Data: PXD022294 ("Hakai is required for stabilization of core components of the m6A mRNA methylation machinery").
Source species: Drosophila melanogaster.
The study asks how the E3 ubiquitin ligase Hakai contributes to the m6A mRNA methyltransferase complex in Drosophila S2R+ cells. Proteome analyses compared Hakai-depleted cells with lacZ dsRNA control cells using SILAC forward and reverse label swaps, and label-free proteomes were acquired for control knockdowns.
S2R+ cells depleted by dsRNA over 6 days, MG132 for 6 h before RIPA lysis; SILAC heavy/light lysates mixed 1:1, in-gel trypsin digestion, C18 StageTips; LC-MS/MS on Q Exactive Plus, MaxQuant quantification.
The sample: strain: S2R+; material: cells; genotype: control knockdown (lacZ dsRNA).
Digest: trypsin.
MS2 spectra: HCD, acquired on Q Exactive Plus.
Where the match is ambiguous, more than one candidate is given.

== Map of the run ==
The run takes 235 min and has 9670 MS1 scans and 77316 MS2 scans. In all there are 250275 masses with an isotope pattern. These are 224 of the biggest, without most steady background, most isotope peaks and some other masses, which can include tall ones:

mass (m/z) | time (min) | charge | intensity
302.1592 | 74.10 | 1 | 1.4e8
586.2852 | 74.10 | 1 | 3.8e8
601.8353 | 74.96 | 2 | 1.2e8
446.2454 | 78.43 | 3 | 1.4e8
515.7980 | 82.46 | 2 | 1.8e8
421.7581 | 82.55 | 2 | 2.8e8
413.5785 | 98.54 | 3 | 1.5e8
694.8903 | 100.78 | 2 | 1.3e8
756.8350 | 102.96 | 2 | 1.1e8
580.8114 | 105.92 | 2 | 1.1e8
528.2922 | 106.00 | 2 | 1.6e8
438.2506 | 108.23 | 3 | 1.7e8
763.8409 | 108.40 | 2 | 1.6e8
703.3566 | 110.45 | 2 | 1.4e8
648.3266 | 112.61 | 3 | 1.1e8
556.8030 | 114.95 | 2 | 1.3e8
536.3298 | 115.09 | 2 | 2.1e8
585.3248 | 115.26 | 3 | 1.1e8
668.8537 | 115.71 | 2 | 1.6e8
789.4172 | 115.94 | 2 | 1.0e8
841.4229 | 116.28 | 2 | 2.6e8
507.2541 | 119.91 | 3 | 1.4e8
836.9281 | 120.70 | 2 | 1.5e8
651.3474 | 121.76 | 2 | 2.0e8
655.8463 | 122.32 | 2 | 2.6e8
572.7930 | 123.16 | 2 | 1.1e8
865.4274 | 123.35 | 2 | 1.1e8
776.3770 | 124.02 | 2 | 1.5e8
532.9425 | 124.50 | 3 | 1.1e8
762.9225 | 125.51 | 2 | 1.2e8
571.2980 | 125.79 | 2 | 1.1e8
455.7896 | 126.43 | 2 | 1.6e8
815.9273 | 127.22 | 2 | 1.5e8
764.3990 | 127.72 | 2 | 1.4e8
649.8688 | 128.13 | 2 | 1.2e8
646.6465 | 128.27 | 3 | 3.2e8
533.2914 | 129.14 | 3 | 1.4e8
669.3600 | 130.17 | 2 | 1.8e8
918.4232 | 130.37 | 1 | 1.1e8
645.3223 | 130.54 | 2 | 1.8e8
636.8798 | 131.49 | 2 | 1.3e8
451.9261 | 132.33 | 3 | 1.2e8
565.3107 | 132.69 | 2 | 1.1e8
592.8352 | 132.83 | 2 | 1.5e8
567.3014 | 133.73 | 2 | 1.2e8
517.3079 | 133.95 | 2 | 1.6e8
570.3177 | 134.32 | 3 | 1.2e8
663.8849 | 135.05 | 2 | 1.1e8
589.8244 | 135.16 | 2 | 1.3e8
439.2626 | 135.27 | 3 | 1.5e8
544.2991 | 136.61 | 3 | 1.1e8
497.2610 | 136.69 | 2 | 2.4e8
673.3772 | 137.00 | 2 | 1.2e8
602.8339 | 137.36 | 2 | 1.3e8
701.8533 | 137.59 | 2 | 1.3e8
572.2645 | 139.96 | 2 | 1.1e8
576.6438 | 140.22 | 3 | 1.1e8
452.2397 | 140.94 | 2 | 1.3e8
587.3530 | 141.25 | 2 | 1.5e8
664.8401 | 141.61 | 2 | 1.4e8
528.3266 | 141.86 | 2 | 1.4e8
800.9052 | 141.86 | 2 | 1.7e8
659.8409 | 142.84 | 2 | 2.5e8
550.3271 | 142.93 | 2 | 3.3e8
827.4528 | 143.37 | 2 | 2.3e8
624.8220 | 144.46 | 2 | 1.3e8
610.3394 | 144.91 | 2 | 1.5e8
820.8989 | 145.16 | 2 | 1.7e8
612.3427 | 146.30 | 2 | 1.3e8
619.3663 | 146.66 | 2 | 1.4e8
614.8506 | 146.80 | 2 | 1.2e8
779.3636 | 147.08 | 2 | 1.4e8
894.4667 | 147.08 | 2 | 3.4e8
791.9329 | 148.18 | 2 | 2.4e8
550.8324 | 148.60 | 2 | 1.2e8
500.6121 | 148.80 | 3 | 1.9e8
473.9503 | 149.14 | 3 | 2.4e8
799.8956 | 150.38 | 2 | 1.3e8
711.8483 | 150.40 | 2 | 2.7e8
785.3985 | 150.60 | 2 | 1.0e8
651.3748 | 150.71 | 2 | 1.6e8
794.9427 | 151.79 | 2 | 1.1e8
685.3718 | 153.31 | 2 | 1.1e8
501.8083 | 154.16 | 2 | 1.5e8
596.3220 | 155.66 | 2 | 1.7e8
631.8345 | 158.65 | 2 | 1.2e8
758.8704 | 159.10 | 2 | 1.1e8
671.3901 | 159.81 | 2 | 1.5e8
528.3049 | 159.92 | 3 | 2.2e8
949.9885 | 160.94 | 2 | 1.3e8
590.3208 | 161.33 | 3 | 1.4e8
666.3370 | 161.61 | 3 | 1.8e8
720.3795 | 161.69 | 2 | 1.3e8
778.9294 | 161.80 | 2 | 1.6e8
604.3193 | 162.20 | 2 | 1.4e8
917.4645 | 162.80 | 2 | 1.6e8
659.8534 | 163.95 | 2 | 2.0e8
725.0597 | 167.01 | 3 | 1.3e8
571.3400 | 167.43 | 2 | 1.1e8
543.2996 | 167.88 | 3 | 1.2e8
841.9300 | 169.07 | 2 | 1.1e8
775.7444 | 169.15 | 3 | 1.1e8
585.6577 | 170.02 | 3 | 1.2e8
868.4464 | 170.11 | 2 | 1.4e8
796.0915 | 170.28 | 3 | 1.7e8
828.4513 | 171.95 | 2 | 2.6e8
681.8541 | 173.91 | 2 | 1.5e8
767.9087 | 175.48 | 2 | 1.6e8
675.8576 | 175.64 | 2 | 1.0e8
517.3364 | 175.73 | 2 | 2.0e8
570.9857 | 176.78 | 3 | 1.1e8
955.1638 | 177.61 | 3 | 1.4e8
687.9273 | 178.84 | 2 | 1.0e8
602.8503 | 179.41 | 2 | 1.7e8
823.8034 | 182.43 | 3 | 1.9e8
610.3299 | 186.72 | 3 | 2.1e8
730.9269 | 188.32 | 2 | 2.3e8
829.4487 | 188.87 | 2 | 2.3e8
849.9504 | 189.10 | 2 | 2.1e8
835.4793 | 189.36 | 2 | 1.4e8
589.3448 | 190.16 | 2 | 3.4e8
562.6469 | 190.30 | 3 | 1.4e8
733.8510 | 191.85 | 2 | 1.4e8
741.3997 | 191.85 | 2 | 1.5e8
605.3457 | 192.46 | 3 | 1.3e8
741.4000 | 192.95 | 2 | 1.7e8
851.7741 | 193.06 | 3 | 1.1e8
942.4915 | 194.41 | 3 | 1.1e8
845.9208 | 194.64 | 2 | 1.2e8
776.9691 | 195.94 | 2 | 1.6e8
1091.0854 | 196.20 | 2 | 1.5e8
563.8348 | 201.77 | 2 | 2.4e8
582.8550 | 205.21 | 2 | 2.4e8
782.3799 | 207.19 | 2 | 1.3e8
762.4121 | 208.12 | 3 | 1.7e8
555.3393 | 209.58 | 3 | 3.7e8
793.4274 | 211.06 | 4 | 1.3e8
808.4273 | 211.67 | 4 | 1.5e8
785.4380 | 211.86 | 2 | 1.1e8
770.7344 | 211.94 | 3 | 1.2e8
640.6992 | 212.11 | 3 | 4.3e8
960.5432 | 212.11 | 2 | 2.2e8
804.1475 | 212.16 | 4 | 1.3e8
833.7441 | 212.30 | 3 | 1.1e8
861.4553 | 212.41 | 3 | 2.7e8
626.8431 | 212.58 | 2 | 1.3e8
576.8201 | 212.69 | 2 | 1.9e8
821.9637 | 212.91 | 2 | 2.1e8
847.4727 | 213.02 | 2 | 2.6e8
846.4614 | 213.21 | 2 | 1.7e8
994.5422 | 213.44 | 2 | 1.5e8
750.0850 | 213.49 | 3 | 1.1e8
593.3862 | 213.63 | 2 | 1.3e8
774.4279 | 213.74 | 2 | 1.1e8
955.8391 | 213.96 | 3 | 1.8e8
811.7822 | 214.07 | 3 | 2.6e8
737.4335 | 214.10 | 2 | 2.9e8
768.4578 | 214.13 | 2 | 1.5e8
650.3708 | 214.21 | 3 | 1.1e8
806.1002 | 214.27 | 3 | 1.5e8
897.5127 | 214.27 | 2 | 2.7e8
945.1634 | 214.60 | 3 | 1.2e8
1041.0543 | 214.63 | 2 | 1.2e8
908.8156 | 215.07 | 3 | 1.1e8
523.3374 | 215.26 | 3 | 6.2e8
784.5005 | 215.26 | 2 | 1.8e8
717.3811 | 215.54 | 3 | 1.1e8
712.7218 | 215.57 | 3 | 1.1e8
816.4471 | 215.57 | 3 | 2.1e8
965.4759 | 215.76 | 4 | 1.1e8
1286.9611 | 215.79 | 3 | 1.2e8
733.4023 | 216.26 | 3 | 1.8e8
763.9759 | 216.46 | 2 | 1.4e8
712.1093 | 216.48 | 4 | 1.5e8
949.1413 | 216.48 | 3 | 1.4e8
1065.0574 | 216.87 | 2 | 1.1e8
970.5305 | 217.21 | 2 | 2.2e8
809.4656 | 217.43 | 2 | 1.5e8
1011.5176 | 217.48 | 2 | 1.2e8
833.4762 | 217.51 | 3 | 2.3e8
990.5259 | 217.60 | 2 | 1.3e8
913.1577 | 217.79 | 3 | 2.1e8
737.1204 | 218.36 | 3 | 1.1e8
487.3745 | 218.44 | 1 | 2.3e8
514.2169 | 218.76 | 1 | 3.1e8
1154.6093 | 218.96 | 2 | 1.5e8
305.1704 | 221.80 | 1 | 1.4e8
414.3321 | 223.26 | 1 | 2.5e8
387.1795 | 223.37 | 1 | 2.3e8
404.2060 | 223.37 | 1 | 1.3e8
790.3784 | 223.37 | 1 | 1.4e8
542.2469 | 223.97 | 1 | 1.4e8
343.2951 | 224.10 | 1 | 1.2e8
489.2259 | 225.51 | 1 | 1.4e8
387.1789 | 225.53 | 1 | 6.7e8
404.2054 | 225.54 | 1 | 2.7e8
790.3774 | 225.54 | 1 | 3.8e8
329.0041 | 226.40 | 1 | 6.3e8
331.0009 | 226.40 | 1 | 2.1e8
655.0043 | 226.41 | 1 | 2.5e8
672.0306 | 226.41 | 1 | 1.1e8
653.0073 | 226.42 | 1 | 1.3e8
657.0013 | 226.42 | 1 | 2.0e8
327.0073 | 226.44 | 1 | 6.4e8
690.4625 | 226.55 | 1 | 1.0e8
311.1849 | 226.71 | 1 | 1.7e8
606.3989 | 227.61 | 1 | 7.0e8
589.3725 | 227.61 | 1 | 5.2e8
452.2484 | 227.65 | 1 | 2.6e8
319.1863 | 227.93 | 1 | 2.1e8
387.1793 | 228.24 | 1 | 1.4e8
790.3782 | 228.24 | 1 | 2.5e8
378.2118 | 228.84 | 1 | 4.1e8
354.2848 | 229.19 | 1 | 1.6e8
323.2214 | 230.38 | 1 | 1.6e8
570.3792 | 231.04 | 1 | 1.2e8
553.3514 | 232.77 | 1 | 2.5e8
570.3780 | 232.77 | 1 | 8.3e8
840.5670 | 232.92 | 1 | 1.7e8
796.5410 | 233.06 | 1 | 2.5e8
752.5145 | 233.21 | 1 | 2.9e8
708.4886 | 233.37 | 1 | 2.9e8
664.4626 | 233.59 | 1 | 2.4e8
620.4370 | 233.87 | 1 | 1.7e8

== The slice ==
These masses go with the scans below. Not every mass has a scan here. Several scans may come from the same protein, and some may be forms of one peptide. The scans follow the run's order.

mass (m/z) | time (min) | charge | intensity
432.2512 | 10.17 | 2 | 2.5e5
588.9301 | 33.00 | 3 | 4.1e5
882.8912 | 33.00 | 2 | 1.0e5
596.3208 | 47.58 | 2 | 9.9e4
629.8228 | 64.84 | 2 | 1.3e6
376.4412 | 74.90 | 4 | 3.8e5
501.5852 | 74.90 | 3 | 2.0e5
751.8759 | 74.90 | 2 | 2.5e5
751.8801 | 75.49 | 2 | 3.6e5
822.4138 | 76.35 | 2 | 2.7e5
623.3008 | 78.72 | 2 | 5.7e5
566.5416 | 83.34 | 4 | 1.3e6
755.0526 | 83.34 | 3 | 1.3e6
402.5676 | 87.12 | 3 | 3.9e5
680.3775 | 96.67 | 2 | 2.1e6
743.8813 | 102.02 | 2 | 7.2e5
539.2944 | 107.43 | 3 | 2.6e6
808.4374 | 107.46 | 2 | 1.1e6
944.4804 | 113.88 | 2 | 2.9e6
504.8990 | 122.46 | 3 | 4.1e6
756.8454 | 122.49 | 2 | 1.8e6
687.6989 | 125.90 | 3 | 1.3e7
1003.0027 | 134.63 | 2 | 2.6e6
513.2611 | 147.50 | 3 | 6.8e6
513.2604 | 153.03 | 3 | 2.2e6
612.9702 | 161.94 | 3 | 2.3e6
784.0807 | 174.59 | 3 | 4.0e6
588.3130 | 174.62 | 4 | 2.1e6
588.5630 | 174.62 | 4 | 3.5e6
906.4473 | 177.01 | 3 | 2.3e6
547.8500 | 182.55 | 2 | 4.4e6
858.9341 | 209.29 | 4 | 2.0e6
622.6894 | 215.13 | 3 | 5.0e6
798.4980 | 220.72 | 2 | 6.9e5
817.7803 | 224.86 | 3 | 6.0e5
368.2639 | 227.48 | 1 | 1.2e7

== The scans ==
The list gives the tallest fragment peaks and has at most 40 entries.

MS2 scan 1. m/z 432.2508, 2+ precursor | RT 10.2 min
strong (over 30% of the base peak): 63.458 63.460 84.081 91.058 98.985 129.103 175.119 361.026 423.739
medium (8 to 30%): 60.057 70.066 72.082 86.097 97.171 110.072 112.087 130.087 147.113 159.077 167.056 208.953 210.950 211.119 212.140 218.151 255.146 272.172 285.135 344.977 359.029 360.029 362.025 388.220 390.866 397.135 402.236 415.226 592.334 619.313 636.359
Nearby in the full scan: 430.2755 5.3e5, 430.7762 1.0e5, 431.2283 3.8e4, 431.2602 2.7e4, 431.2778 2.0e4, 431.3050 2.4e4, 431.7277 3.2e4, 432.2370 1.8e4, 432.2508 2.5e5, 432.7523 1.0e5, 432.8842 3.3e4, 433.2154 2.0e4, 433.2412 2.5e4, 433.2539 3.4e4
Assigned peaks: none made
ID: no peptide assigned

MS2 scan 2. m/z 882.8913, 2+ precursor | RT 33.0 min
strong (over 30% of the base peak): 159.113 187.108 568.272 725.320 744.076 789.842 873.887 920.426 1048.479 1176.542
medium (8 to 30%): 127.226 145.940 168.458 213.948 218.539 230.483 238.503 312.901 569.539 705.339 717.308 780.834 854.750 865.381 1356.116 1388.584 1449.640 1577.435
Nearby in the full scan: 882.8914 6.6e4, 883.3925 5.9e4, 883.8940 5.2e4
Assigned peaks: 568.272 y4; 705.339 y5 +H; 920.426 y7 +SQ; 1048.479 y8 +Q; 1176.542 y9 +Q; 1449.640 y12 +GSE; 725.320 y12^2; 789.842 y13^2 +E; 187.108 b2 +SV; 717.308 b7; 780.834 y13-18^2; 159.113 a2; 873.887 parent-18^2
ID: SVEGSEQQSQHTYER
How sure: high, 99%
Next best: -

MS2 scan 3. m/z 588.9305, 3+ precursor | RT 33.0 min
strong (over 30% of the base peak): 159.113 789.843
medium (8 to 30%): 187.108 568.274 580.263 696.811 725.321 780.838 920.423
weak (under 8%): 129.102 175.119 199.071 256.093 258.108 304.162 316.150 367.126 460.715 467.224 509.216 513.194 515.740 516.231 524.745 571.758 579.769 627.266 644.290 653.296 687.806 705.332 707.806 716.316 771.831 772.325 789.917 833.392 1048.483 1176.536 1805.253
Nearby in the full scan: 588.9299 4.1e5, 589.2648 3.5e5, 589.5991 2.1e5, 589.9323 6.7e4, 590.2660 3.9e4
Same neutral mass as scan 2, at another charge and at about the same time. Shared peaks include scan 2's b2, y4, y5, y7, y8, y9, y12^2 and y13^2.
Assigned peaks: 175.119 y1 +R; 304.162 y2 +E; 467.224 y3 +Y; 568.274 y4 +T; 705.332 y5 +H; 833.392 y6 +Q; 920.423 y7 +S; 460.715 y7^2; 1048.483 y8 +Q; 524.745 y8^2; 1176.536 y9 +Q; 653.296 y10^2 +E; 696.811 y11^2 +S; 725.321 y12^2 +G; 789.843 y13^2 +E; 187.108 b2 +SV; 316.150 b3 +E; 515.740 y8-18^2; 516.231 y8-17^2; 579.769 y9-18^2; 580.263 y9-17^2; 644.290 y10-18^2; 687.806 y11-18^2; 716.316 y12-18^2; 780.838 y13-18^2; 159.113 a2; 258.108 internal EQ
ID: SVEGSEQQSQHTYER
How sure: high, 99%
Next best: -

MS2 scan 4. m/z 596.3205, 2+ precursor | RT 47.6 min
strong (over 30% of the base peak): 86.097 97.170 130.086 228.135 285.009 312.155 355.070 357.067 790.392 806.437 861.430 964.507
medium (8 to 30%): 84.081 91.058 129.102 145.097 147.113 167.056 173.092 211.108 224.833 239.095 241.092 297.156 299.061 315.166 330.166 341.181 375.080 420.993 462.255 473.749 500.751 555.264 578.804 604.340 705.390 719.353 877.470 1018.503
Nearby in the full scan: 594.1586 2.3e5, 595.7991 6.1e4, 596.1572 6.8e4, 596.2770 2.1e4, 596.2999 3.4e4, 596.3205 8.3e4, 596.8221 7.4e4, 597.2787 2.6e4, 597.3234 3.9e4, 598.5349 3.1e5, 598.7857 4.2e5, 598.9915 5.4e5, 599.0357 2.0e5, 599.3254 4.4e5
Assigned peaks: 604.340 y5; 705.390 y6 +T; 806.437 y7 +T; 877.470 y8 +A; 964.507 y9 +S; 228.135 b2 +LN; 315.166 b3 +S; 790.392 b8; 473.749 y9-18^2; 211.108 b2-17; 297.156 b3-18; 86.097 imm(L/I)
ID: LNSATTTTINR
How sure: high, 99%
Next best: -

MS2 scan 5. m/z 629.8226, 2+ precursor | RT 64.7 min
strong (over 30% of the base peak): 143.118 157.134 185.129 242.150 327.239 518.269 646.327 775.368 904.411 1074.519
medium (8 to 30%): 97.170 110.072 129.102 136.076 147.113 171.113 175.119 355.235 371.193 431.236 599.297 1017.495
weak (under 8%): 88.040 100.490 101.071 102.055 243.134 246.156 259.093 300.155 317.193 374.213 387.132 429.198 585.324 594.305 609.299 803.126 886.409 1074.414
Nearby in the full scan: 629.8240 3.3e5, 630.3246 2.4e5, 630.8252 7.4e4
Assigned peaks: 175.119 y1 +R; 246.156 y2 +A; 317.193 y3 +A; 374.213 y4 +G; 431.236 y5 +G; 518.269 y6 +S; 646.327 y7 +Q; 775.368 y8 +E; 904.411 y9 +E; 1017.495 y10 +I; 1074.519 y11 +G; 594.305 y12^2 +L; 185.129 b2 +AL; 242.150 b3 +G; 355.235 b4 +I; 886.409 y9-18; 157.134 a2; 327.239 a4; 143.118 internal LG-28; 171.113 internal LG; 243.134 internal IE; 259.093 internal EE; 300.155 internal GIE; 429.198 internal GIEE; 101.071 imm(Q); 102.055 imm(E)
ID: ALGIEEQSGGAAR
How sure: high, 99%
Next best: -

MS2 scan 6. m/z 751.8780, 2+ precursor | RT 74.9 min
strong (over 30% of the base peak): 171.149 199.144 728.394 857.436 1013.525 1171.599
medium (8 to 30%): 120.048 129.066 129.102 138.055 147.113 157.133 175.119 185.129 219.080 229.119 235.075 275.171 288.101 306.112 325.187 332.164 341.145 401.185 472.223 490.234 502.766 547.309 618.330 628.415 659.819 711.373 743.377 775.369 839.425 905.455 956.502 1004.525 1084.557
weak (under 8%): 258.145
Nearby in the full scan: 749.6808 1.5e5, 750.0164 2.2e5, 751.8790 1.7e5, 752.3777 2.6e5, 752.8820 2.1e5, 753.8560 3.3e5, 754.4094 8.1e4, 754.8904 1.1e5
Assigned peaks: 147.113 y1 +K; 275.171 y2 +Q; 728.394 y6; 857.436 y7 +E; 956.502 y8 +V; 1013.525 y9 +G; 1084.557 y10 +A; 1171.599 y11 +S; 659.819 y12^2 +M[+15.9949]; 185.129 b2 +LA; 332.164 b3 +M[+15.9949]; 490.234 b5 +SA; 775.369 b8 +GVE; 129.102 y1-18; 258.145 y2-17; 711.373 y6-17; 839.425 y7-18; 401.185 b4-18; 472.223 b5-18; 157.133 a2; 129.066 internal AG; 219.080 internal AM[+15.9949]; 229.119 internal VE; 235.075 internal M[+15.9949]S; 288.101 internal AM[+15.9949]S-18; 306.112 internal AM[+15.9949]S; 341.145 internal PEN
ID: LAM[+15.9949]SAGVEPENIQK
How sure: high, 99%
Next best: -

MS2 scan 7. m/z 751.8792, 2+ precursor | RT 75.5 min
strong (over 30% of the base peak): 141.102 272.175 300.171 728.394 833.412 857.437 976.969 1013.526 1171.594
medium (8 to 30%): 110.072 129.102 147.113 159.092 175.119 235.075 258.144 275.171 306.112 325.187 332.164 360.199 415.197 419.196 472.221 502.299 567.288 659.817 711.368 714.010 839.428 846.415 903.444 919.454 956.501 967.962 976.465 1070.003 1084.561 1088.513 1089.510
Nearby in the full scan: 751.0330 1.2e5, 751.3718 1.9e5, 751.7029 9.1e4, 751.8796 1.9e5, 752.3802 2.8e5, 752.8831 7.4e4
Same precursor as scan 6. Recurring here: that scan's y2, y6, y7, y8, y9, y10, y11 and y12^2.
Assigned peaks: 147.113 y1 +K; 275.171 y2 +Q; 502.299 y4 +NI; 728.394 y6 +PE; 857.437 y7 +E; 956.501 y8 +V; 1013.526 y9 +G; 1084.561 y10 +A; 1171.594 y11 +S; 659.817 y12^2 +M[+15.9949]; 332.164 b3 +LAM[+15.9949]; 419.196 b4 +S; 129.102 y1-18; 258.144 y2-17; 711.368 y6-17; 839.428 y7-18; 472.221 b5-18; 235.075 internal M[+15.9949]S; 306.112 internal AM[+15.9949]S
ID: LAM[+15.9949]SAGVEPENIQK
How sure: high, 99%
Next best: -

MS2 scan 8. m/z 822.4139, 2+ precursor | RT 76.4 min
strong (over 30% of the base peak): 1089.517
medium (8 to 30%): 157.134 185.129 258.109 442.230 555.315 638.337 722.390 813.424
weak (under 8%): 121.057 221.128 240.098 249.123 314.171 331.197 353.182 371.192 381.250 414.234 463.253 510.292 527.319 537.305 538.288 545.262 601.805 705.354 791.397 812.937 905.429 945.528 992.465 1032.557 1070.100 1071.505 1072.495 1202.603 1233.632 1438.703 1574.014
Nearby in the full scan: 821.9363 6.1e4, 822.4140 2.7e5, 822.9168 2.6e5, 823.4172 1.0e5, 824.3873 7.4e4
Assigned peaks: 463.253 y4; 705.354 y6 +NQ; 905.429 y8 +AE; 992.465 y9 +S; 1089.517 y10 +P; 545.262 y10^2; 1202.603 y11 +L; 601.805 y11^2; 185.129 b2 +AL; 314.171 b3 +E; 442.230 b4 +Q; 555.315 b5 +L; 1071.505 y10-18; 1072.495 y10-17; 537.305 b5-18; 538.288 b5-17; 157.134 a2; 414.234 a4; 527.319 a5; 240.098 internal EQ-18; 258.109 internal EQ; 353.182 internal LEQ-18; 371.192 internal LEQ
ID: ALEQLPSAENQQTSK
How sure: high, 99%
Next best: -

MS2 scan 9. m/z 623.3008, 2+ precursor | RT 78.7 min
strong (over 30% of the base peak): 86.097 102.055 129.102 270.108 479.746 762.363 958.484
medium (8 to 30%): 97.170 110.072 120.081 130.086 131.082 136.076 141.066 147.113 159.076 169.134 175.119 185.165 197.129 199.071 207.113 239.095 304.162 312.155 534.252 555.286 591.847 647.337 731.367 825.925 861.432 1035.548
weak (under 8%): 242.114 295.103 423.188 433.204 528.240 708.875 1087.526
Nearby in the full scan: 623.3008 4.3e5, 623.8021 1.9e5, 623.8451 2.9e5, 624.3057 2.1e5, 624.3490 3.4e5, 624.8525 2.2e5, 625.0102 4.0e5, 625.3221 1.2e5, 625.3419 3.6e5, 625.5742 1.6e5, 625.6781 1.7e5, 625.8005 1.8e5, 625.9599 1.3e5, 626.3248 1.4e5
Assigned peaks: 175.119 y1 +R; 304.162 y2 +E; 433.204 y3 +E; 534.252 y4 +T; 647.337 y5 +L; 762.363 y6 +D; 861.432 y7 +V; 958.484 y8 +P; 479.746 y8^2; 1087.526 y9 +E; 159.076 b2 +AS; 141.066 b2-18; 270.108 b3-18; 131.082 a2; 169.134 internal PV-28; 197.129 internal PV; 312.155 internal PVD; 86.097 imm(L/I); 102.055 imm(E)
ID: ASEPVDLTEER
How sure: high, 99%
Next best: -

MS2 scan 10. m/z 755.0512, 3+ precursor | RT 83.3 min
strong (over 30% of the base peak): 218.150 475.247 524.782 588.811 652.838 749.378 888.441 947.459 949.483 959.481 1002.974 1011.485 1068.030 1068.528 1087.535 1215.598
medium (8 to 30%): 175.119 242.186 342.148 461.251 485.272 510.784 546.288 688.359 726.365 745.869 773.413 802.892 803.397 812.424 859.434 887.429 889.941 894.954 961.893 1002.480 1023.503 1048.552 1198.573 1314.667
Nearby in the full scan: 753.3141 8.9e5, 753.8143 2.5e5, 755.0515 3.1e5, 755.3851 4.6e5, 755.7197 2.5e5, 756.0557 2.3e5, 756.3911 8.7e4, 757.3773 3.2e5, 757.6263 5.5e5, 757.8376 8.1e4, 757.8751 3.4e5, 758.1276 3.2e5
Assigned peaks: 218.150 y2 +AK; 475.247 y4 +QE; 546.288 y5 +A; 773.413 y7 +NL; 888.441 y8 +D; 959.481 y9 +A; 1087.535 y10 +Q; 1215.598 y11 +Q; 1314.667 y12 +V; 726.365 y13^2 +H; 889.941 y16^2 +AQQ; 947.459 y17^2 +D; 1011.485 y18^2 +Q; 1068.030 y19^2 +L; 242.186 b2 +KL; 485.272 b4 +QD; 812.424 b7 +AQQ; 949.483 b8 +H; 1048.552 b9 +V; 524.782 b9^2; 588.811 b10^2 +Q; 652.838 b11^2 +Q; 688.359 b12^2 +A; 745.869 b13^2 +D; 802.892 b14^2 +N; 859.434 b15^2 +L; 894.954 b16^2 +A; 1023.503 b18^2 +QE; 1198.573 y11-17; 1002.480 y18-18^2; 1002.974 y18-17^2; 749.378 parent-17^3; 803.397 b14^2 13C; 1068.528 y19^2 13C
ID: KLQDAQQHVQQADNLAQEAK
How sure: high, 99%
Next best: -

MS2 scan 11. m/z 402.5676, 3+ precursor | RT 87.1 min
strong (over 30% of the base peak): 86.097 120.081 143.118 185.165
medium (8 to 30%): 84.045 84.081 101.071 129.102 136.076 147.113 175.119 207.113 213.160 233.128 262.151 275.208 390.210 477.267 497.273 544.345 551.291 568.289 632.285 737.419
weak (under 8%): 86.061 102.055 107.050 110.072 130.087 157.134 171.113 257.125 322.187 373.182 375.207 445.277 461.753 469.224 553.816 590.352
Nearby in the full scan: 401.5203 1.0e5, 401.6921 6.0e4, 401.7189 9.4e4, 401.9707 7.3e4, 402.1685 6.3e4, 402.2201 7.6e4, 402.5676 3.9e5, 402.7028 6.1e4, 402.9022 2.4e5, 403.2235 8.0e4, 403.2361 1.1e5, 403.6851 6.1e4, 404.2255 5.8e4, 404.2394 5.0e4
Assigned peaks: 147.113 y1 +K; 275.208 y2 +K; 477.267 y4 +SD; 590.352 y5 +L; 737.419 y6 +F; 461.753 y8^2 +GQ; 497.273 y9^2 +A; 553.816 y10^2 +I; 213.160 b2 +VI; 129.102 y1-18; 130.087 y1-17; 185.165 a2; 257.125 internal AGQ; 84.045 imm(Q-17); 84.081 imm(K-17); 86.097 imm(L/I); 101.071 imm(Q); 120.081 imm(F)
ID: VIAGQFLSDKK
How sure: high, 99%
Next best: -

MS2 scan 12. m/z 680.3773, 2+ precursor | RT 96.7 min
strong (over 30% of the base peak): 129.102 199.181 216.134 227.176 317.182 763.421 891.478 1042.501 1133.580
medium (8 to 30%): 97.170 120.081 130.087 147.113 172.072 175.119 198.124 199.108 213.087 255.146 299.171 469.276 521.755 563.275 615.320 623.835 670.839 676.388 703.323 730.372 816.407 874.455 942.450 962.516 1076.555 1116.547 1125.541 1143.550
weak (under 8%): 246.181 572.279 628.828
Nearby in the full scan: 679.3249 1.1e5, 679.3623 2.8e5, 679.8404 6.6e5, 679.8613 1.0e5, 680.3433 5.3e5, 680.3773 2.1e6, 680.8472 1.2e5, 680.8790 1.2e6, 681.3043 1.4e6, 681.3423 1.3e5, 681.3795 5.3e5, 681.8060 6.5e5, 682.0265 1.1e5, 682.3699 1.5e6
Assigned peaks: 147.113 y1 +K; 246.181 y2 +V; 676.388 y6; 763.421 y7 +S; 891.478 y8 +Q; 962.516 y9 +A; 1076.555 y10 +N; 1133.580 y11 +G; 623.835 y12^2 +L; 227.176 b2 +LL; 469.276 b5 +GNA; 129.102 y1-18; 130.087 y1-17; 874.455 y8-17; 1116.547 y11-17; 615.320 y12-17^2; 199.181 a2; 172.072 internal GN
ID: LLGNAQSSTELVK
How sure: high, 99%
Next best: -
Another precursor seems to contribute: SKTPEIYMAYR (2+), giving 175.119 y1; 216.134 b2; 317.182 b3; 703.323 y5; 816.407 y6; 1042.501 y8; 1143.550 y9

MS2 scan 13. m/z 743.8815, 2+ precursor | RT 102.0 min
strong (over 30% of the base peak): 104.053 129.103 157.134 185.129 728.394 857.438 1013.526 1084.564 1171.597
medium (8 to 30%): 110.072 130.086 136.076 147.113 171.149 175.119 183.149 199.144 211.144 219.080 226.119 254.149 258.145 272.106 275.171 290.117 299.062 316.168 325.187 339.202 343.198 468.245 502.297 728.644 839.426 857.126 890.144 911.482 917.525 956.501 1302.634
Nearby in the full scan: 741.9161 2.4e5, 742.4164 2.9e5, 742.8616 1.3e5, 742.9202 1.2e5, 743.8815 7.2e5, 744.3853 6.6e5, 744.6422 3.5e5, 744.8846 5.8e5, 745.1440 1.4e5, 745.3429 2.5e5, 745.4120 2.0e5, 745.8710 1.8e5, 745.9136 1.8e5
Relative to scan 6, this peptide measures about 15.99 Da lighter. Recurring here: that scan's y1, y2, y6, y7, y8, y9, y10 and y11. Shifted by that mass: that scan's b3 to 316.168.
Assigned peaks: 147.113 y1 +K; 275.171 y2 +Q; 502.297 y4 +NI; 728.394 y6 +PE; 857.438 y7 +E; 956.501 y8 +V; 1013.526 y9 +G; 1084.564 y10 +A; 1171.597 y11 +S; 1302.634 y12 +M; 185.129 b2 +LA; 316.168 b3 +M; 129.103 y1-18; 130.086 y1-17; 258.145 y2-17; 839.426 y7-18; 157.134 a2; 219.080 internal MS; 272.106 internal AMS-18; 290.117 internal AMS; 104.053 imm(M)
ID: LAMSAGVEPENIQK
How sure: high, 99%
Next best: -

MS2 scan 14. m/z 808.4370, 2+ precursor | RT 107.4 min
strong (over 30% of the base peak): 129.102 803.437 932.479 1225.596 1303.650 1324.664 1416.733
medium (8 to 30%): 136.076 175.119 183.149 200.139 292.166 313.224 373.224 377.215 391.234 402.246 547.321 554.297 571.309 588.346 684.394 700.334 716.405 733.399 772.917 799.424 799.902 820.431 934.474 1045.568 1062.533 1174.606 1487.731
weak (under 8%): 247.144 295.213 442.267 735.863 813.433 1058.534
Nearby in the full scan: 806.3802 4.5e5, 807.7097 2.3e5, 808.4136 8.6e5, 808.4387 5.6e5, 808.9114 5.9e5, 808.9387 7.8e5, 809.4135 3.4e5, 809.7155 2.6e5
Assigned peaks: 175.119 y1 +R; 402.246 y3 +NL; 588.346 y5 +SV; 716.405 y6 +Q; 803.437 y7 +S; 932.479 y8 +E; 1045.568 y9 +L; 1174.606 y10 +E; 1303.650 y11 +E; 1416.733 y12 +L; 772.917 y13^2 +K; 200.139 b2 +AK; 313.224 b3 +L; 442.267 b4 +E; 571.309 b5 +E; 684.394 b6 +L; 813.433 b7 +E; 295.213 b3-18; 799.424 parent-18^2
ID: AKLEELESQSVNLR
How sure: high, 99%
Next best: -
Another precursor seems to contribute: KYVYQNSWGITTR (2+), giving 292.166 b2; 377.215 y3; 391.234 b3; 547.321 y5; 554.297 b4; 733.399 y6; 820.431 y7; 934.474 y8; 1062.533 y9; 1225.596 y10; 1324.664 y11; 1487.731 y12

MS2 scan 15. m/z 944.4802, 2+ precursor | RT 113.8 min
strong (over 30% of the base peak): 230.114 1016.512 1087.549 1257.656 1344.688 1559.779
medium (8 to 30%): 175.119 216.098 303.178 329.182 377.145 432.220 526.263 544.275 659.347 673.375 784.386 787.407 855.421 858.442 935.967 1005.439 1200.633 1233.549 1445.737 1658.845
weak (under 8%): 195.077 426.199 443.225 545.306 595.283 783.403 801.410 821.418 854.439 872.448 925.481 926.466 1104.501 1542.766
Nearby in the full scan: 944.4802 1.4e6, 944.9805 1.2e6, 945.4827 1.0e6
Assigned peaks: 175.119 y1 +R; 303.178 y2 +Q; 432.220 y3 +E; 545.306 y4 +L; 659.347 y5 +N; 787.407 y6 +Q; 858.442 y7 +A; 1016.512 y9 +AS; 1087.549 y10 +A; 1200.633 y11 +L; 1257.656 y12 +G; 1344.688 y13 +S; 1445.737 y14 +T; 1559.779 y15 +N; 1658.845 y16 +V; 230.114 b2 +TQ; 329.182 b3 +V; 443.225 b4 +N; 544.275 b5 +T; 801.410 b8 +SGL; 872.448 b9 +A; 1542.766 y15-17; 821.418 y16-17^2; 426.199 b4-17; 526.263 b5-18; 783.403 b8-18; 784.386 b8-17; 854.439 b9-18; 855.421 b9-17; 925.481 b10-18; 926.466 b10-17; 935.967 parent-17^2; 216.098 internal NT
ID: TQVNTSGLAASAQNLEQR
How sure: high, 99%
Next best: -

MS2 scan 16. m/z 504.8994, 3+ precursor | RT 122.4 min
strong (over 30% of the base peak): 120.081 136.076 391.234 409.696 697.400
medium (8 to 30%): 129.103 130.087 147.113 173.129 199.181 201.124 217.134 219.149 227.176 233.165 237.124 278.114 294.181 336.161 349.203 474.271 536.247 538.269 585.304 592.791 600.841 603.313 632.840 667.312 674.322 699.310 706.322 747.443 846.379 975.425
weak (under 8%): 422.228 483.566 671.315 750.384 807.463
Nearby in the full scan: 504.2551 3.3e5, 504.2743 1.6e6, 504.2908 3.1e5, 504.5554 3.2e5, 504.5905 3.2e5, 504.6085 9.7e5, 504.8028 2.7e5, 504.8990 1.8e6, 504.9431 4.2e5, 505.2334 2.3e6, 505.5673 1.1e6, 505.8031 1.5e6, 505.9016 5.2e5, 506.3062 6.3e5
Assigned peaks: 147.113 y1 +K; 294.181 y2 +F; 391.234 y3 +P; 538.269 y4 +M[+15.9949]; 667.312 y5 +E; 706.322 y10^2; 536.247 b4; 699.310 b5 +Y; 846.379 b6 +F; 975.425 b7 +E; 129.103 y1-18; 130.087 y1-17; 474.271 y4-64; 603.313 y5-64; 750.384 y6-64; 674.322 y10-64^2; 237.124 a2; 671.315 a5; 483.566 parent-64^3; 120.081 imm(F); 136.076 imm(Y)
ID: TYRDYFEM[+15.9949]PFK
How sure: high, 99%
Next best: -

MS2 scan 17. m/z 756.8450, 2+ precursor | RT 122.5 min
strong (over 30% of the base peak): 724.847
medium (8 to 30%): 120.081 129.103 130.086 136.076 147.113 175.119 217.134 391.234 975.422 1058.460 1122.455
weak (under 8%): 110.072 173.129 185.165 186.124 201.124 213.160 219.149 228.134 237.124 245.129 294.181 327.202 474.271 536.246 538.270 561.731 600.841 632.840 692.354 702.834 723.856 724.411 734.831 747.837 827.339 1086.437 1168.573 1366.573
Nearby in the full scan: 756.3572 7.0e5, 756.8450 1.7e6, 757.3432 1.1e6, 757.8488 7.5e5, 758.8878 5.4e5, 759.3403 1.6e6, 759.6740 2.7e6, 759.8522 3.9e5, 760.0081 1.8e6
Same neutral mass as scan 16, at another charge and at about the same time. Shared peaks include that scan's b4, b7, y1, y2, y3 and y4.
Assigned peaks: 147.113 y1 +K; 294.181 y2 +F; 391.234 y3 +P; 538.270 y4 +M[+15.9949]; 536.246 b4; 975.422 b7 +YFE; 1122.455 b8 +M[+15.9949]; 561.731 b8^2; 1366.573 b10 +PF; 129.103 y1-18; 130.086 y1-17; 474.271 y4-64; 1058.460 b8-64; 237.124 a2; 724.847 parent-64^2; 747.837 parent-18^2; 120.081 imm(F); 136.076 imm(Y)
ID: TYRDYFEM[+15.9949]PFK
How sure: high, 99%
Next best: -

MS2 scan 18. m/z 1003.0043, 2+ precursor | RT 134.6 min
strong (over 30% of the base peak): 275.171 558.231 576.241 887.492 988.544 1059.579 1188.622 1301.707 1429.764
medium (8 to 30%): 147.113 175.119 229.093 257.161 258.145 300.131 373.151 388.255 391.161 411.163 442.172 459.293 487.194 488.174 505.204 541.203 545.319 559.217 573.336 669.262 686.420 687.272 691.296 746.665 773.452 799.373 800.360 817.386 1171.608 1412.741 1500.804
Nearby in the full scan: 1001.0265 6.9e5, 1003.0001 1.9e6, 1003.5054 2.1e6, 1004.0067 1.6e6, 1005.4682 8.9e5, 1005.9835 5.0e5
Assigned peaks: 147.113 y1 +K; 275.171 y2 +Q; 388.255 y3 +I; 459.293 y4 +A; 573.336 y5 +N; 686.420 y6 +L; 773.452 y7 +S; 887.492 y8 +N; 988.544 y9 +T; 1059.579 y10 +A; 1188.622 y11 +E; 1301.707 y12 +L; 1429.764 y13 +Q; 1500.804 y14 +A; 391.161 b3 +EFN; 505.204 b4 +N; 576.241 b5 +A; 817.386 b7 +QL; 257.161 y2-18; 258.145 y2-17; 1412.741 y13-17; 373.151 b3-18; 487.194 b4-18; 488.174 b4-17; 558.231 b5-18; 559.217 b5-17; 687.272 b6-17; 799.373 b7-18; 800.360 b7-17; 229.093 internal NN; 300.131 internal NNA
ID: EFNNAQLEATNSLNAIQK
How sure: high, 99%
Next best: -

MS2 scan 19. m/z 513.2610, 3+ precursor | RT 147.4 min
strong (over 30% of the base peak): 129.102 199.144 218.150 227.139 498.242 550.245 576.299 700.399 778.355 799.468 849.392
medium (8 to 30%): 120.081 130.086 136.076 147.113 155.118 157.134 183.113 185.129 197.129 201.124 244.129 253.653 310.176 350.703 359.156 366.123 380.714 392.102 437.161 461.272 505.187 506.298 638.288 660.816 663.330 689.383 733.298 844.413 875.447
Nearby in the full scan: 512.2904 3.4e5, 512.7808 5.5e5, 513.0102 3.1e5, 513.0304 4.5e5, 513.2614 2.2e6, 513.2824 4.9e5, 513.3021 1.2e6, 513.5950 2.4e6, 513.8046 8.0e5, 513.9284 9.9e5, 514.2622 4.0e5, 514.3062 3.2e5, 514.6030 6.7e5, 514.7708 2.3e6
Assigned peaks: 147.113 y1 +K; 218.150 y2 +A; 461.272 y4 +KD; 576.299 y5 +D; 689.383 y6 +I; 380.714 y7^2 +A; 875.447 y8 +D; 366.123 b2 +C[+125.0477]H; 437.161 b3 +A; 550.245 b4 +L; 663.330 b5 +L; 778.355 b6 +D; 849.392 b7 +A; 660.816 b11^2; 129.102 y1-18; 130.086 y1-17; 201.124 y2-17; 359.156 internal DKD
ID: C[+125.0477]HALLDAIDKDAK
How sure: high, 99%
Next best: -

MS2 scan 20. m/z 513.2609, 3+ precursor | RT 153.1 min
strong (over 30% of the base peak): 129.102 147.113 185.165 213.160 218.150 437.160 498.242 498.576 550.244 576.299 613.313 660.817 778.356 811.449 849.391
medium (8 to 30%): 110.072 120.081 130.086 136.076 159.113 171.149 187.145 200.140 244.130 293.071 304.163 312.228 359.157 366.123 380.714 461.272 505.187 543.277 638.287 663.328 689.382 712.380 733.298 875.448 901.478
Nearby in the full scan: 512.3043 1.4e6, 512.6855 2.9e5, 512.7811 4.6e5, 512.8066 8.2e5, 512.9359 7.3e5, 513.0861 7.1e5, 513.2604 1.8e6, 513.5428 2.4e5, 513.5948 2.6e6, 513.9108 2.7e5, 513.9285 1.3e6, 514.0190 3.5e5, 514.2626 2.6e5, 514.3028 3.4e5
Same precursor as scan 19, but 6 min later. Recurring here: scan 19's b11^2, y1, y2, y4, y5, y6, y7^2 and y8.
Assigned peaks: 147.113 y1 +K; 218.150 y2 +A; 461.272 y4 +KD; 576.299 y5 +D; 689.382 y6 +I; 380.714 y7^2 +A; 875.448 y8 +D; 366.123 b2 +C[+125.0477]H; 437.160 b3 +A; 550.244 b4 +L; 663.328 b5 +L; 778.356 b6 +D; 849.391 b7 +A; 660.817 b11^2; 129.102 y1-18; 130.086 y1-17; 200.140 y2-18; 244.130 internal DK; 359.157 internal DKD; 110.072 imm(H)
ID: C[+125.0477]HALLDAIDKDAK
How sure: high, 99%
Next best: -
Another precursor seems to contribute: LVVVPIC[+125.0477]R (2+), giving 213.160 b2; 312.228 b3; 613.313 y4; 712.380 y5; 811.449 y6

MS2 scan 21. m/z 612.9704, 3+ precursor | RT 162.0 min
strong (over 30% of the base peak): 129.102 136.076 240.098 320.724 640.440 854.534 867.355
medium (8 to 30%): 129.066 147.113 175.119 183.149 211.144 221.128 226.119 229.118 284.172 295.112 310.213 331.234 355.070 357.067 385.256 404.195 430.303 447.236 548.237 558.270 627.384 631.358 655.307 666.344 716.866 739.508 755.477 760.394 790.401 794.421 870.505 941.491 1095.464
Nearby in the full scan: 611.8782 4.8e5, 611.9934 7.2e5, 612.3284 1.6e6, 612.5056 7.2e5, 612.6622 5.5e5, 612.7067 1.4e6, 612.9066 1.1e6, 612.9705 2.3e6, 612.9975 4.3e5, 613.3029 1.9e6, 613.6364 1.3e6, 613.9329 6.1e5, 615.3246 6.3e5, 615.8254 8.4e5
Assigned peaks: 147.113 y1 +K; 284.172 y2 +H; 447.236 y3 +Y; 631.358 y5 +AL; 794.421 y6 +Y; 941.491 y7 +F; 666.344 y10^2 +FDK; 716.866 y11^2 +T; 790.401 y12^2 +F; 129.102 y1-18; 240.098 b2-18; 136.076 imm(Y)
ID: EQFTFDKFYALYHK
How sure: high, 99%
Next best: -
Another precursor seems to contribute: M[+15.9949]FEKDAEIDVPLVLAK (3+), giving 295.112 b2; 331.234 y3; 430.303 y4; 640.440 y6; 739.508 y7; 854.534 y8; 867.355 b7; 1095.464 b9

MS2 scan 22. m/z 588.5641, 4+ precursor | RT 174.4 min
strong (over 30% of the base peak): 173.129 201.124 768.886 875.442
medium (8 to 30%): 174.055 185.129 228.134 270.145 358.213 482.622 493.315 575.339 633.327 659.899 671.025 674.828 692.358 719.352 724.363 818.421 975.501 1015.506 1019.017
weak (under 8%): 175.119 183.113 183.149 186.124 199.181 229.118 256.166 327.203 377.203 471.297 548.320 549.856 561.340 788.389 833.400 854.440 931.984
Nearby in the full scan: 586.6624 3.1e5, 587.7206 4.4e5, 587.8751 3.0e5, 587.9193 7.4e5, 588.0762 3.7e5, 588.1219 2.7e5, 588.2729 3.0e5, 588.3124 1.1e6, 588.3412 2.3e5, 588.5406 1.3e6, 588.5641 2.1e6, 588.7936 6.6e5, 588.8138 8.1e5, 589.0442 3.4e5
Assigned peaks: 377.203 y3 +TEK; 1015.506 y9; 633.327 y11^2 +HL; 719.352 y13^2 +GD; 768.886 y14^2 +V; 818.421 y15^2 +V; 875.442 y16^2 +N; 931.984 y17^2 +L; 975.501 y18^2 +S; 1019.017 y19^2 +S; 201.124 b2 +SI; 692.358 b20^3; 183.113 b2-18; 173.129 a2; 185.129 internal LA; 228.134 internal LN; 229.118 internal LD; 256.166 internal VVG; 327.203 internal LNV
ID: SIISSLNVVGDHLATHTLDTEK at M+1
How sure: high, 99%
Next best: -

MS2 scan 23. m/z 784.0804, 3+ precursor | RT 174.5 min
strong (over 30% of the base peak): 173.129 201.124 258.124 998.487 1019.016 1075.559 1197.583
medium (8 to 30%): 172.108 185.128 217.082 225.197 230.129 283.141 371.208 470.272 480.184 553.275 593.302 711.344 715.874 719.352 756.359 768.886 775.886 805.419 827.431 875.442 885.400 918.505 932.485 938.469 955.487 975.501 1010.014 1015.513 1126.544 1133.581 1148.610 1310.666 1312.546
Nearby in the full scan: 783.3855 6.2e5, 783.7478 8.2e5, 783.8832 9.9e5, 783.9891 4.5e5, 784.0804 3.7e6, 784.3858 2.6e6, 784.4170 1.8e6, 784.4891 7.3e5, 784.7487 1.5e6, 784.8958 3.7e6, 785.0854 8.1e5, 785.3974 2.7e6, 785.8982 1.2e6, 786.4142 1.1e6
Assigned peaks: 1015.513 y9; 719.352 y13^2; 768.886 y14^2 +V; 875.442 y16^2 +NV; 975.501 y18^2 +SL; 1019.016 y19^2 +S; 1075.559 y20^2 +I; 201.124 b2 +SI; 998.487 y9-17; 1010.014 y19-18^2; 173.129 a2
ID: SIISSLNVVGDHLATHTLDTEK
How sure: fairly high, 90%
Next best: -
Another precursor seems to contribute: WAIAQIEYADM[+15.9949]LK (2+), giving 258.124 b2; 371.208 b3; 756.359 y6; 885.400 y7; 1126.544 y9; 1197.583 y10; 1310.666 y11

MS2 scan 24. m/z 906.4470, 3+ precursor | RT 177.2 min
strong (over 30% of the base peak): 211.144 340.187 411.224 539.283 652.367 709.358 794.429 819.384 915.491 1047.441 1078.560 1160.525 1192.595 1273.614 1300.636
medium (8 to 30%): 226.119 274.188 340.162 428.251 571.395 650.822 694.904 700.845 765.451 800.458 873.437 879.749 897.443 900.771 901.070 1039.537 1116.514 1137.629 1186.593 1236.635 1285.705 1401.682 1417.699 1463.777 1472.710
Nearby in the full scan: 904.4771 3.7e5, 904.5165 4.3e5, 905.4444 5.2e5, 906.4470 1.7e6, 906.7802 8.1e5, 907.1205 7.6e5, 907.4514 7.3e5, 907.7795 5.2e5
Assigned peaks: 274.188 y2 +VR; 571.395 y5 +IAI; 800.458 y7 +ND; 915.491 y8 +D; 1078.560 y9 +Y; 1192.595 y10 +N; 1417.699 y12 +PQ; 709.358 y12^2; 1186.593 b10; 1300.636 b11 +N; 650.822 b11^2; 700.845 y12-17^2; 1236.635 b11-64; 900.771 parent-17^3; 340.162 internal NPQ
ID: IANM[+15.9949]VLHIDYNPQNYDNDIAIVR
How sure: fairly high, 90%
Next best: -

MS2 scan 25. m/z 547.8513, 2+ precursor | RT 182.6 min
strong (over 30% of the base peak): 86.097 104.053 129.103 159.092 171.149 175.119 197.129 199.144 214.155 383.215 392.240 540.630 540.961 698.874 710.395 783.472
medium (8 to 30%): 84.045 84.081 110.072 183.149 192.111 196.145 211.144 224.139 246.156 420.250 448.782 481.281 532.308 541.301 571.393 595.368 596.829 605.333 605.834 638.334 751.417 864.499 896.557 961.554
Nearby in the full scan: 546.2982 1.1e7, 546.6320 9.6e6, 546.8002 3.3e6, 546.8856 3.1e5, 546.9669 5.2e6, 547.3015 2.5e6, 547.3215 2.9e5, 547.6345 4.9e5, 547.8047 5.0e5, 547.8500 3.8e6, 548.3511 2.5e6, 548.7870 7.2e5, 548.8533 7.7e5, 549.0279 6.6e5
Assigned peaks: 175.119 y1 +R; 571.393 y5; 783.472 y7 +PD; 392.240 y7^2; 896.557 y8 +L; 448.782 y8^2; 199.144 b2 +VV; 171.149 a2; 86.097 imm(L/I)
ID: VVLPDLAVLR
How sure: fairly high, 90%
Next best: -

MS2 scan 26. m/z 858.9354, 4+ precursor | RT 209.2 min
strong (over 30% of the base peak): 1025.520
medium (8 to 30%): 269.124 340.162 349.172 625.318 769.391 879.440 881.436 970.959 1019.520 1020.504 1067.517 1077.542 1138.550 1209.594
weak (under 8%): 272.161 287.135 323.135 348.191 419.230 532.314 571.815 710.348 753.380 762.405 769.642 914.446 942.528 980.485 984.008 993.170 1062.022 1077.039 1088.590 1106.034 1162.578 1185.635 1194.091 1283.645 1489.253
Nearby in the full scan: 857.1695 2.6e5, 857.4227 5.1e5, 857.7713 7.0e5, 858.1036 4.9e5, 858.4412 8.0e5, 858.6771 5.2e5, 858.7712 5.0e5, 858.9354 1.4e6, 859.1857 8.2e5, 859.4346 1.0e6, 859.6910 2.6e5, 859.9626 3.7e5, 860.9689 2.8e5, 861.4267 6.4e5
Assigned peaks: 762.405 y12^2; 984.008 y16^2; 1106.034 y18^2 +ED; 1162.578 y19^2 +L; 1283.645 y21^2 +EL; 1489.253 y25^2; 993.170 y25^3; 1025.520 y26^3 +P; 287.135 b3 +AQS; 710.348 y6-18; 269.124 b3-18; 340.162 b4-18
ID: AQSAPPSNIELLEDVTQDHREFLLDLESHK at M+1
How sure: fairly high, 90%
Next best: -

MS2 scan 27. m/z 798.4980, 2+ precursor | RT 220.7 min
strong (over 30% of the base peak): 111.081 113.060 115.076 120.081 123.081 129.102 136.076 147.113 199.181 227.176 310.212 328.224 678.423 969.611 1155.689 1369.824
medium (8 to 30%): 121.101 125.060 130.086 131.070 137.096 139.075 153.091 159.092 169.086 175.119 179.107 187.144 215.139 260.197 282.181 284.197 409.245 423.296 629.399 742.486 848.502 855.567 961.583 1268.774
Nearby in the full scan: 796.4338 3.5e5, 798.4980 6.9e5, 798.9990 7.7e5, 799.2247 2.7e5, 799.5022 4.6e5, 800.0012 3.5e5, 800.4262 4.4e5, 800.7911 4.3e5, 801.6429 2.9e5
Assigned peaks: 147.113 y1 +K; 260.197 y2 +I; 629.399 y5 +QQL; 742.486 y6 +L; 855.567 y7 +L; 969.611 y8 +N; 1155.689 y9 +W; 1268.774 y10 +I; 1369.824 y11 +T; 227.176 b2 +IL; 328.224 b3 +T; 129.102 y1-18; 130.086 y1-17; 310.212 b3-18; 423.296 b4-18; 199.181 a2; 187.144 internal LT-28; 215.139 internal LT; 159.092 imm(W)
ID: ILTIWNLLQQLIK
How sure: high, 99%
Next best: -

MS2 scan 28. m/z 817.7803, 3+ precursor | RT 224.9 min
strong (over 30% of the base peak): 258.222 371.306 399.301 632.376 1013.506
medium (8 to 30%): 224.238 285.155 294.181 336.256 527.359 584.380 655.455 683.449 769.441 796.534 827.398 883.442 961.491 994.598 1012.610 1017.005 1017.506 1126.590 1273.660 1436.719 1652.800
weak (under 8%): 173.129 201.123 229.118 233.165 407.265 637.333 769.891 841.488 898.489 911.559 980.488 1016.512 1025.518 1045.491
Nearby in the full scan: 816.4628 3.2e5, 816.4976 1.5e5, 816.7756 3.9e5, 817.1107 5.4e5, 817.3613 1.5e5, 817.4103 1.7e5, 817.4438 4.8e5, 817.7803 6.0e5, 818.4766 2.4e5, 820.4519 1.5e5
Assigned peaks: none made
ID: unidentified

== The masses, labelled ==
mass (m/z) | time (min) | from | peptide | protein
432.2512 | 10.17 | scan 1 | unassigned | -
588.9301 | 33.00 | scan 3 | SVEGSEQQSQHTYER | Msp300
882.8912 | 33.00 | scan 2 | SVEGSEQQSQHTYER | Msp300
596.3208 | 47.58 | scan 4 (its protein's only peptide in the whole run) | LNSATTTTINR | Pp2C1 (rests on one peptide)
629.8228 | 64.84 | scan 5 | ALGIEEQSGGAAR | norpA
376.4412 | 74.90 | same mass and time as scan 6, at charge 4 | LAM[+15.9949]SAGVEPENIQK | Msp300
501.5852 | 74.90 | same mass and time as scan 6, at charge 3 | LAM[+15.9949]SAGVEPENIQK | Msp300
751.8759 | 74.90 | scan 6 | LAM[+15.9949]SAGVEPENIQK | Msp300
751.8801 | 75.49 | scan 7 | LAM[+15.9949]SAGVEPENIQK | Msp300
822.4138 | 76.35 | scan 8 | ALEQLPSAENQQTSK | Msp300
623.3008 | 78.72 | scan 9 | ASEPVDLTEER | Msp300
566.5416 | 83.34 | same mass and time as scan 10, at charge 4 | KLQDAQQHVQQADNLAQEAK | Msp300
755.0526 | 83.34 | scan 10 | KLQDAQQHVQQADNLAQEAK | Msp300
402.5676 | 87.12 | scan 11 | VIAGQFLSDKK | norpA
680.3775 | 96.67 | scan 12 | LLGNAQSSTELVK | Msp300
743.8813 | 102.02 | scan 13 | LAMSAGVEPENIQK | Msp300
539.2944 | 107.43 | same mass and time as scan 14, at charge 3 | AKLEELESQSVNLR | Msp300
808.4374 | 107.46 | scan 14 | AKLEELESQSVNLR | Msp300
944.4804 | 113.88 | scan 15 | TQVNTSGLAASAQNLEQR | Msp300
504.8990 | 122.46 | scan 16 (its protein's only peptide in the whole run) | TYRDYFEM[+15.9949]PFK | frj (rests on one peptide)
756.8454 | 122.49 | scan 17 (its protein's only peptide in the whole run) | TYRDYFEM[+15.9949]PFK | frj (rests on one peptide)
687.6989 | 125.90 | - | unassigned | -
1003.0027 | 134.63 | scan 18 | EFNNAQLEATNSLNAIQK | Msp300
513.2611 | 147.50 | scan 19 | C[+125.0477]HALLDAIDKDAK | Msp300
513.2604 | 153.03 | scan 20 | C[+125.0477]HALLDAIDKDAK | Msp300
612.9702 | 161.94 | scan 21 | EQFTFDKFYALYHK | norpA
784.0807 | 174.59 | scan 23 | SIISSLNVVGDHLATHTLDTEK | Msp300
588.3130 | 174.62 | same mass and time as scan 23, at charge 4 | SIISSLNVVGDHLATHTLDTEK | Msp300
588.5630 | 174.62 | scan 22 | SIISSLNVVGDHLATHTLDTEK at M+1 | Msp300
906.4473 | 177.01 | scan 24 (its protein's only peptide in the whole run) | IANM[+15.9949]VLHIDYNPQNYDNDIAIVR | Phenoloxidase-activating factor 2 (Q9VW19) (rests on one peptide)
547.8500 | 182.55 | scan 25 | VVLPDLAVLR | norpA
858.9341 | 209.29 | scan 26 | AQSAPPSNIELLEDVTQDHREFLLDLESHK at M+1 | Msp300
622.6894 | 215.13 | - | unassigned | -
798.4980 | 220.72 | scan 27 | ILTIWNLLQQLIK | Msp300
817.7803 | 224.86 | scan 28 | unassigned | -
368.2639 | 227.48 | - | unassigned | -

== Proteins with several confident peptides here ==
- Scans 2, 3, 6, 7, 8, 9, 10, 12, 13, 14, 15, 18, 19, 20, 22, 23, 26 and 27: 13 peptides of Muscle-specific protein 300 kDa, isoform G (Msp300, M9MRJ4). These scans cover residues 12778-12795, 12810-12822, 12862-12875, 12884-12897, 12916-12928, 12932-12964, 12980-12999, 13122-13134, 13219-13270, 13329-13339 and 13376-13390 of its 13540 residues.
- Scans 5, 11, 21 and 25: 4 peptides of 1-phosphatidylinositol 4,5-bisphosphate phosphodiesterase (norpA, P13217). These scans cover residues 208-221, 692-702, 747-756 and 839-851 of its 1095 residues.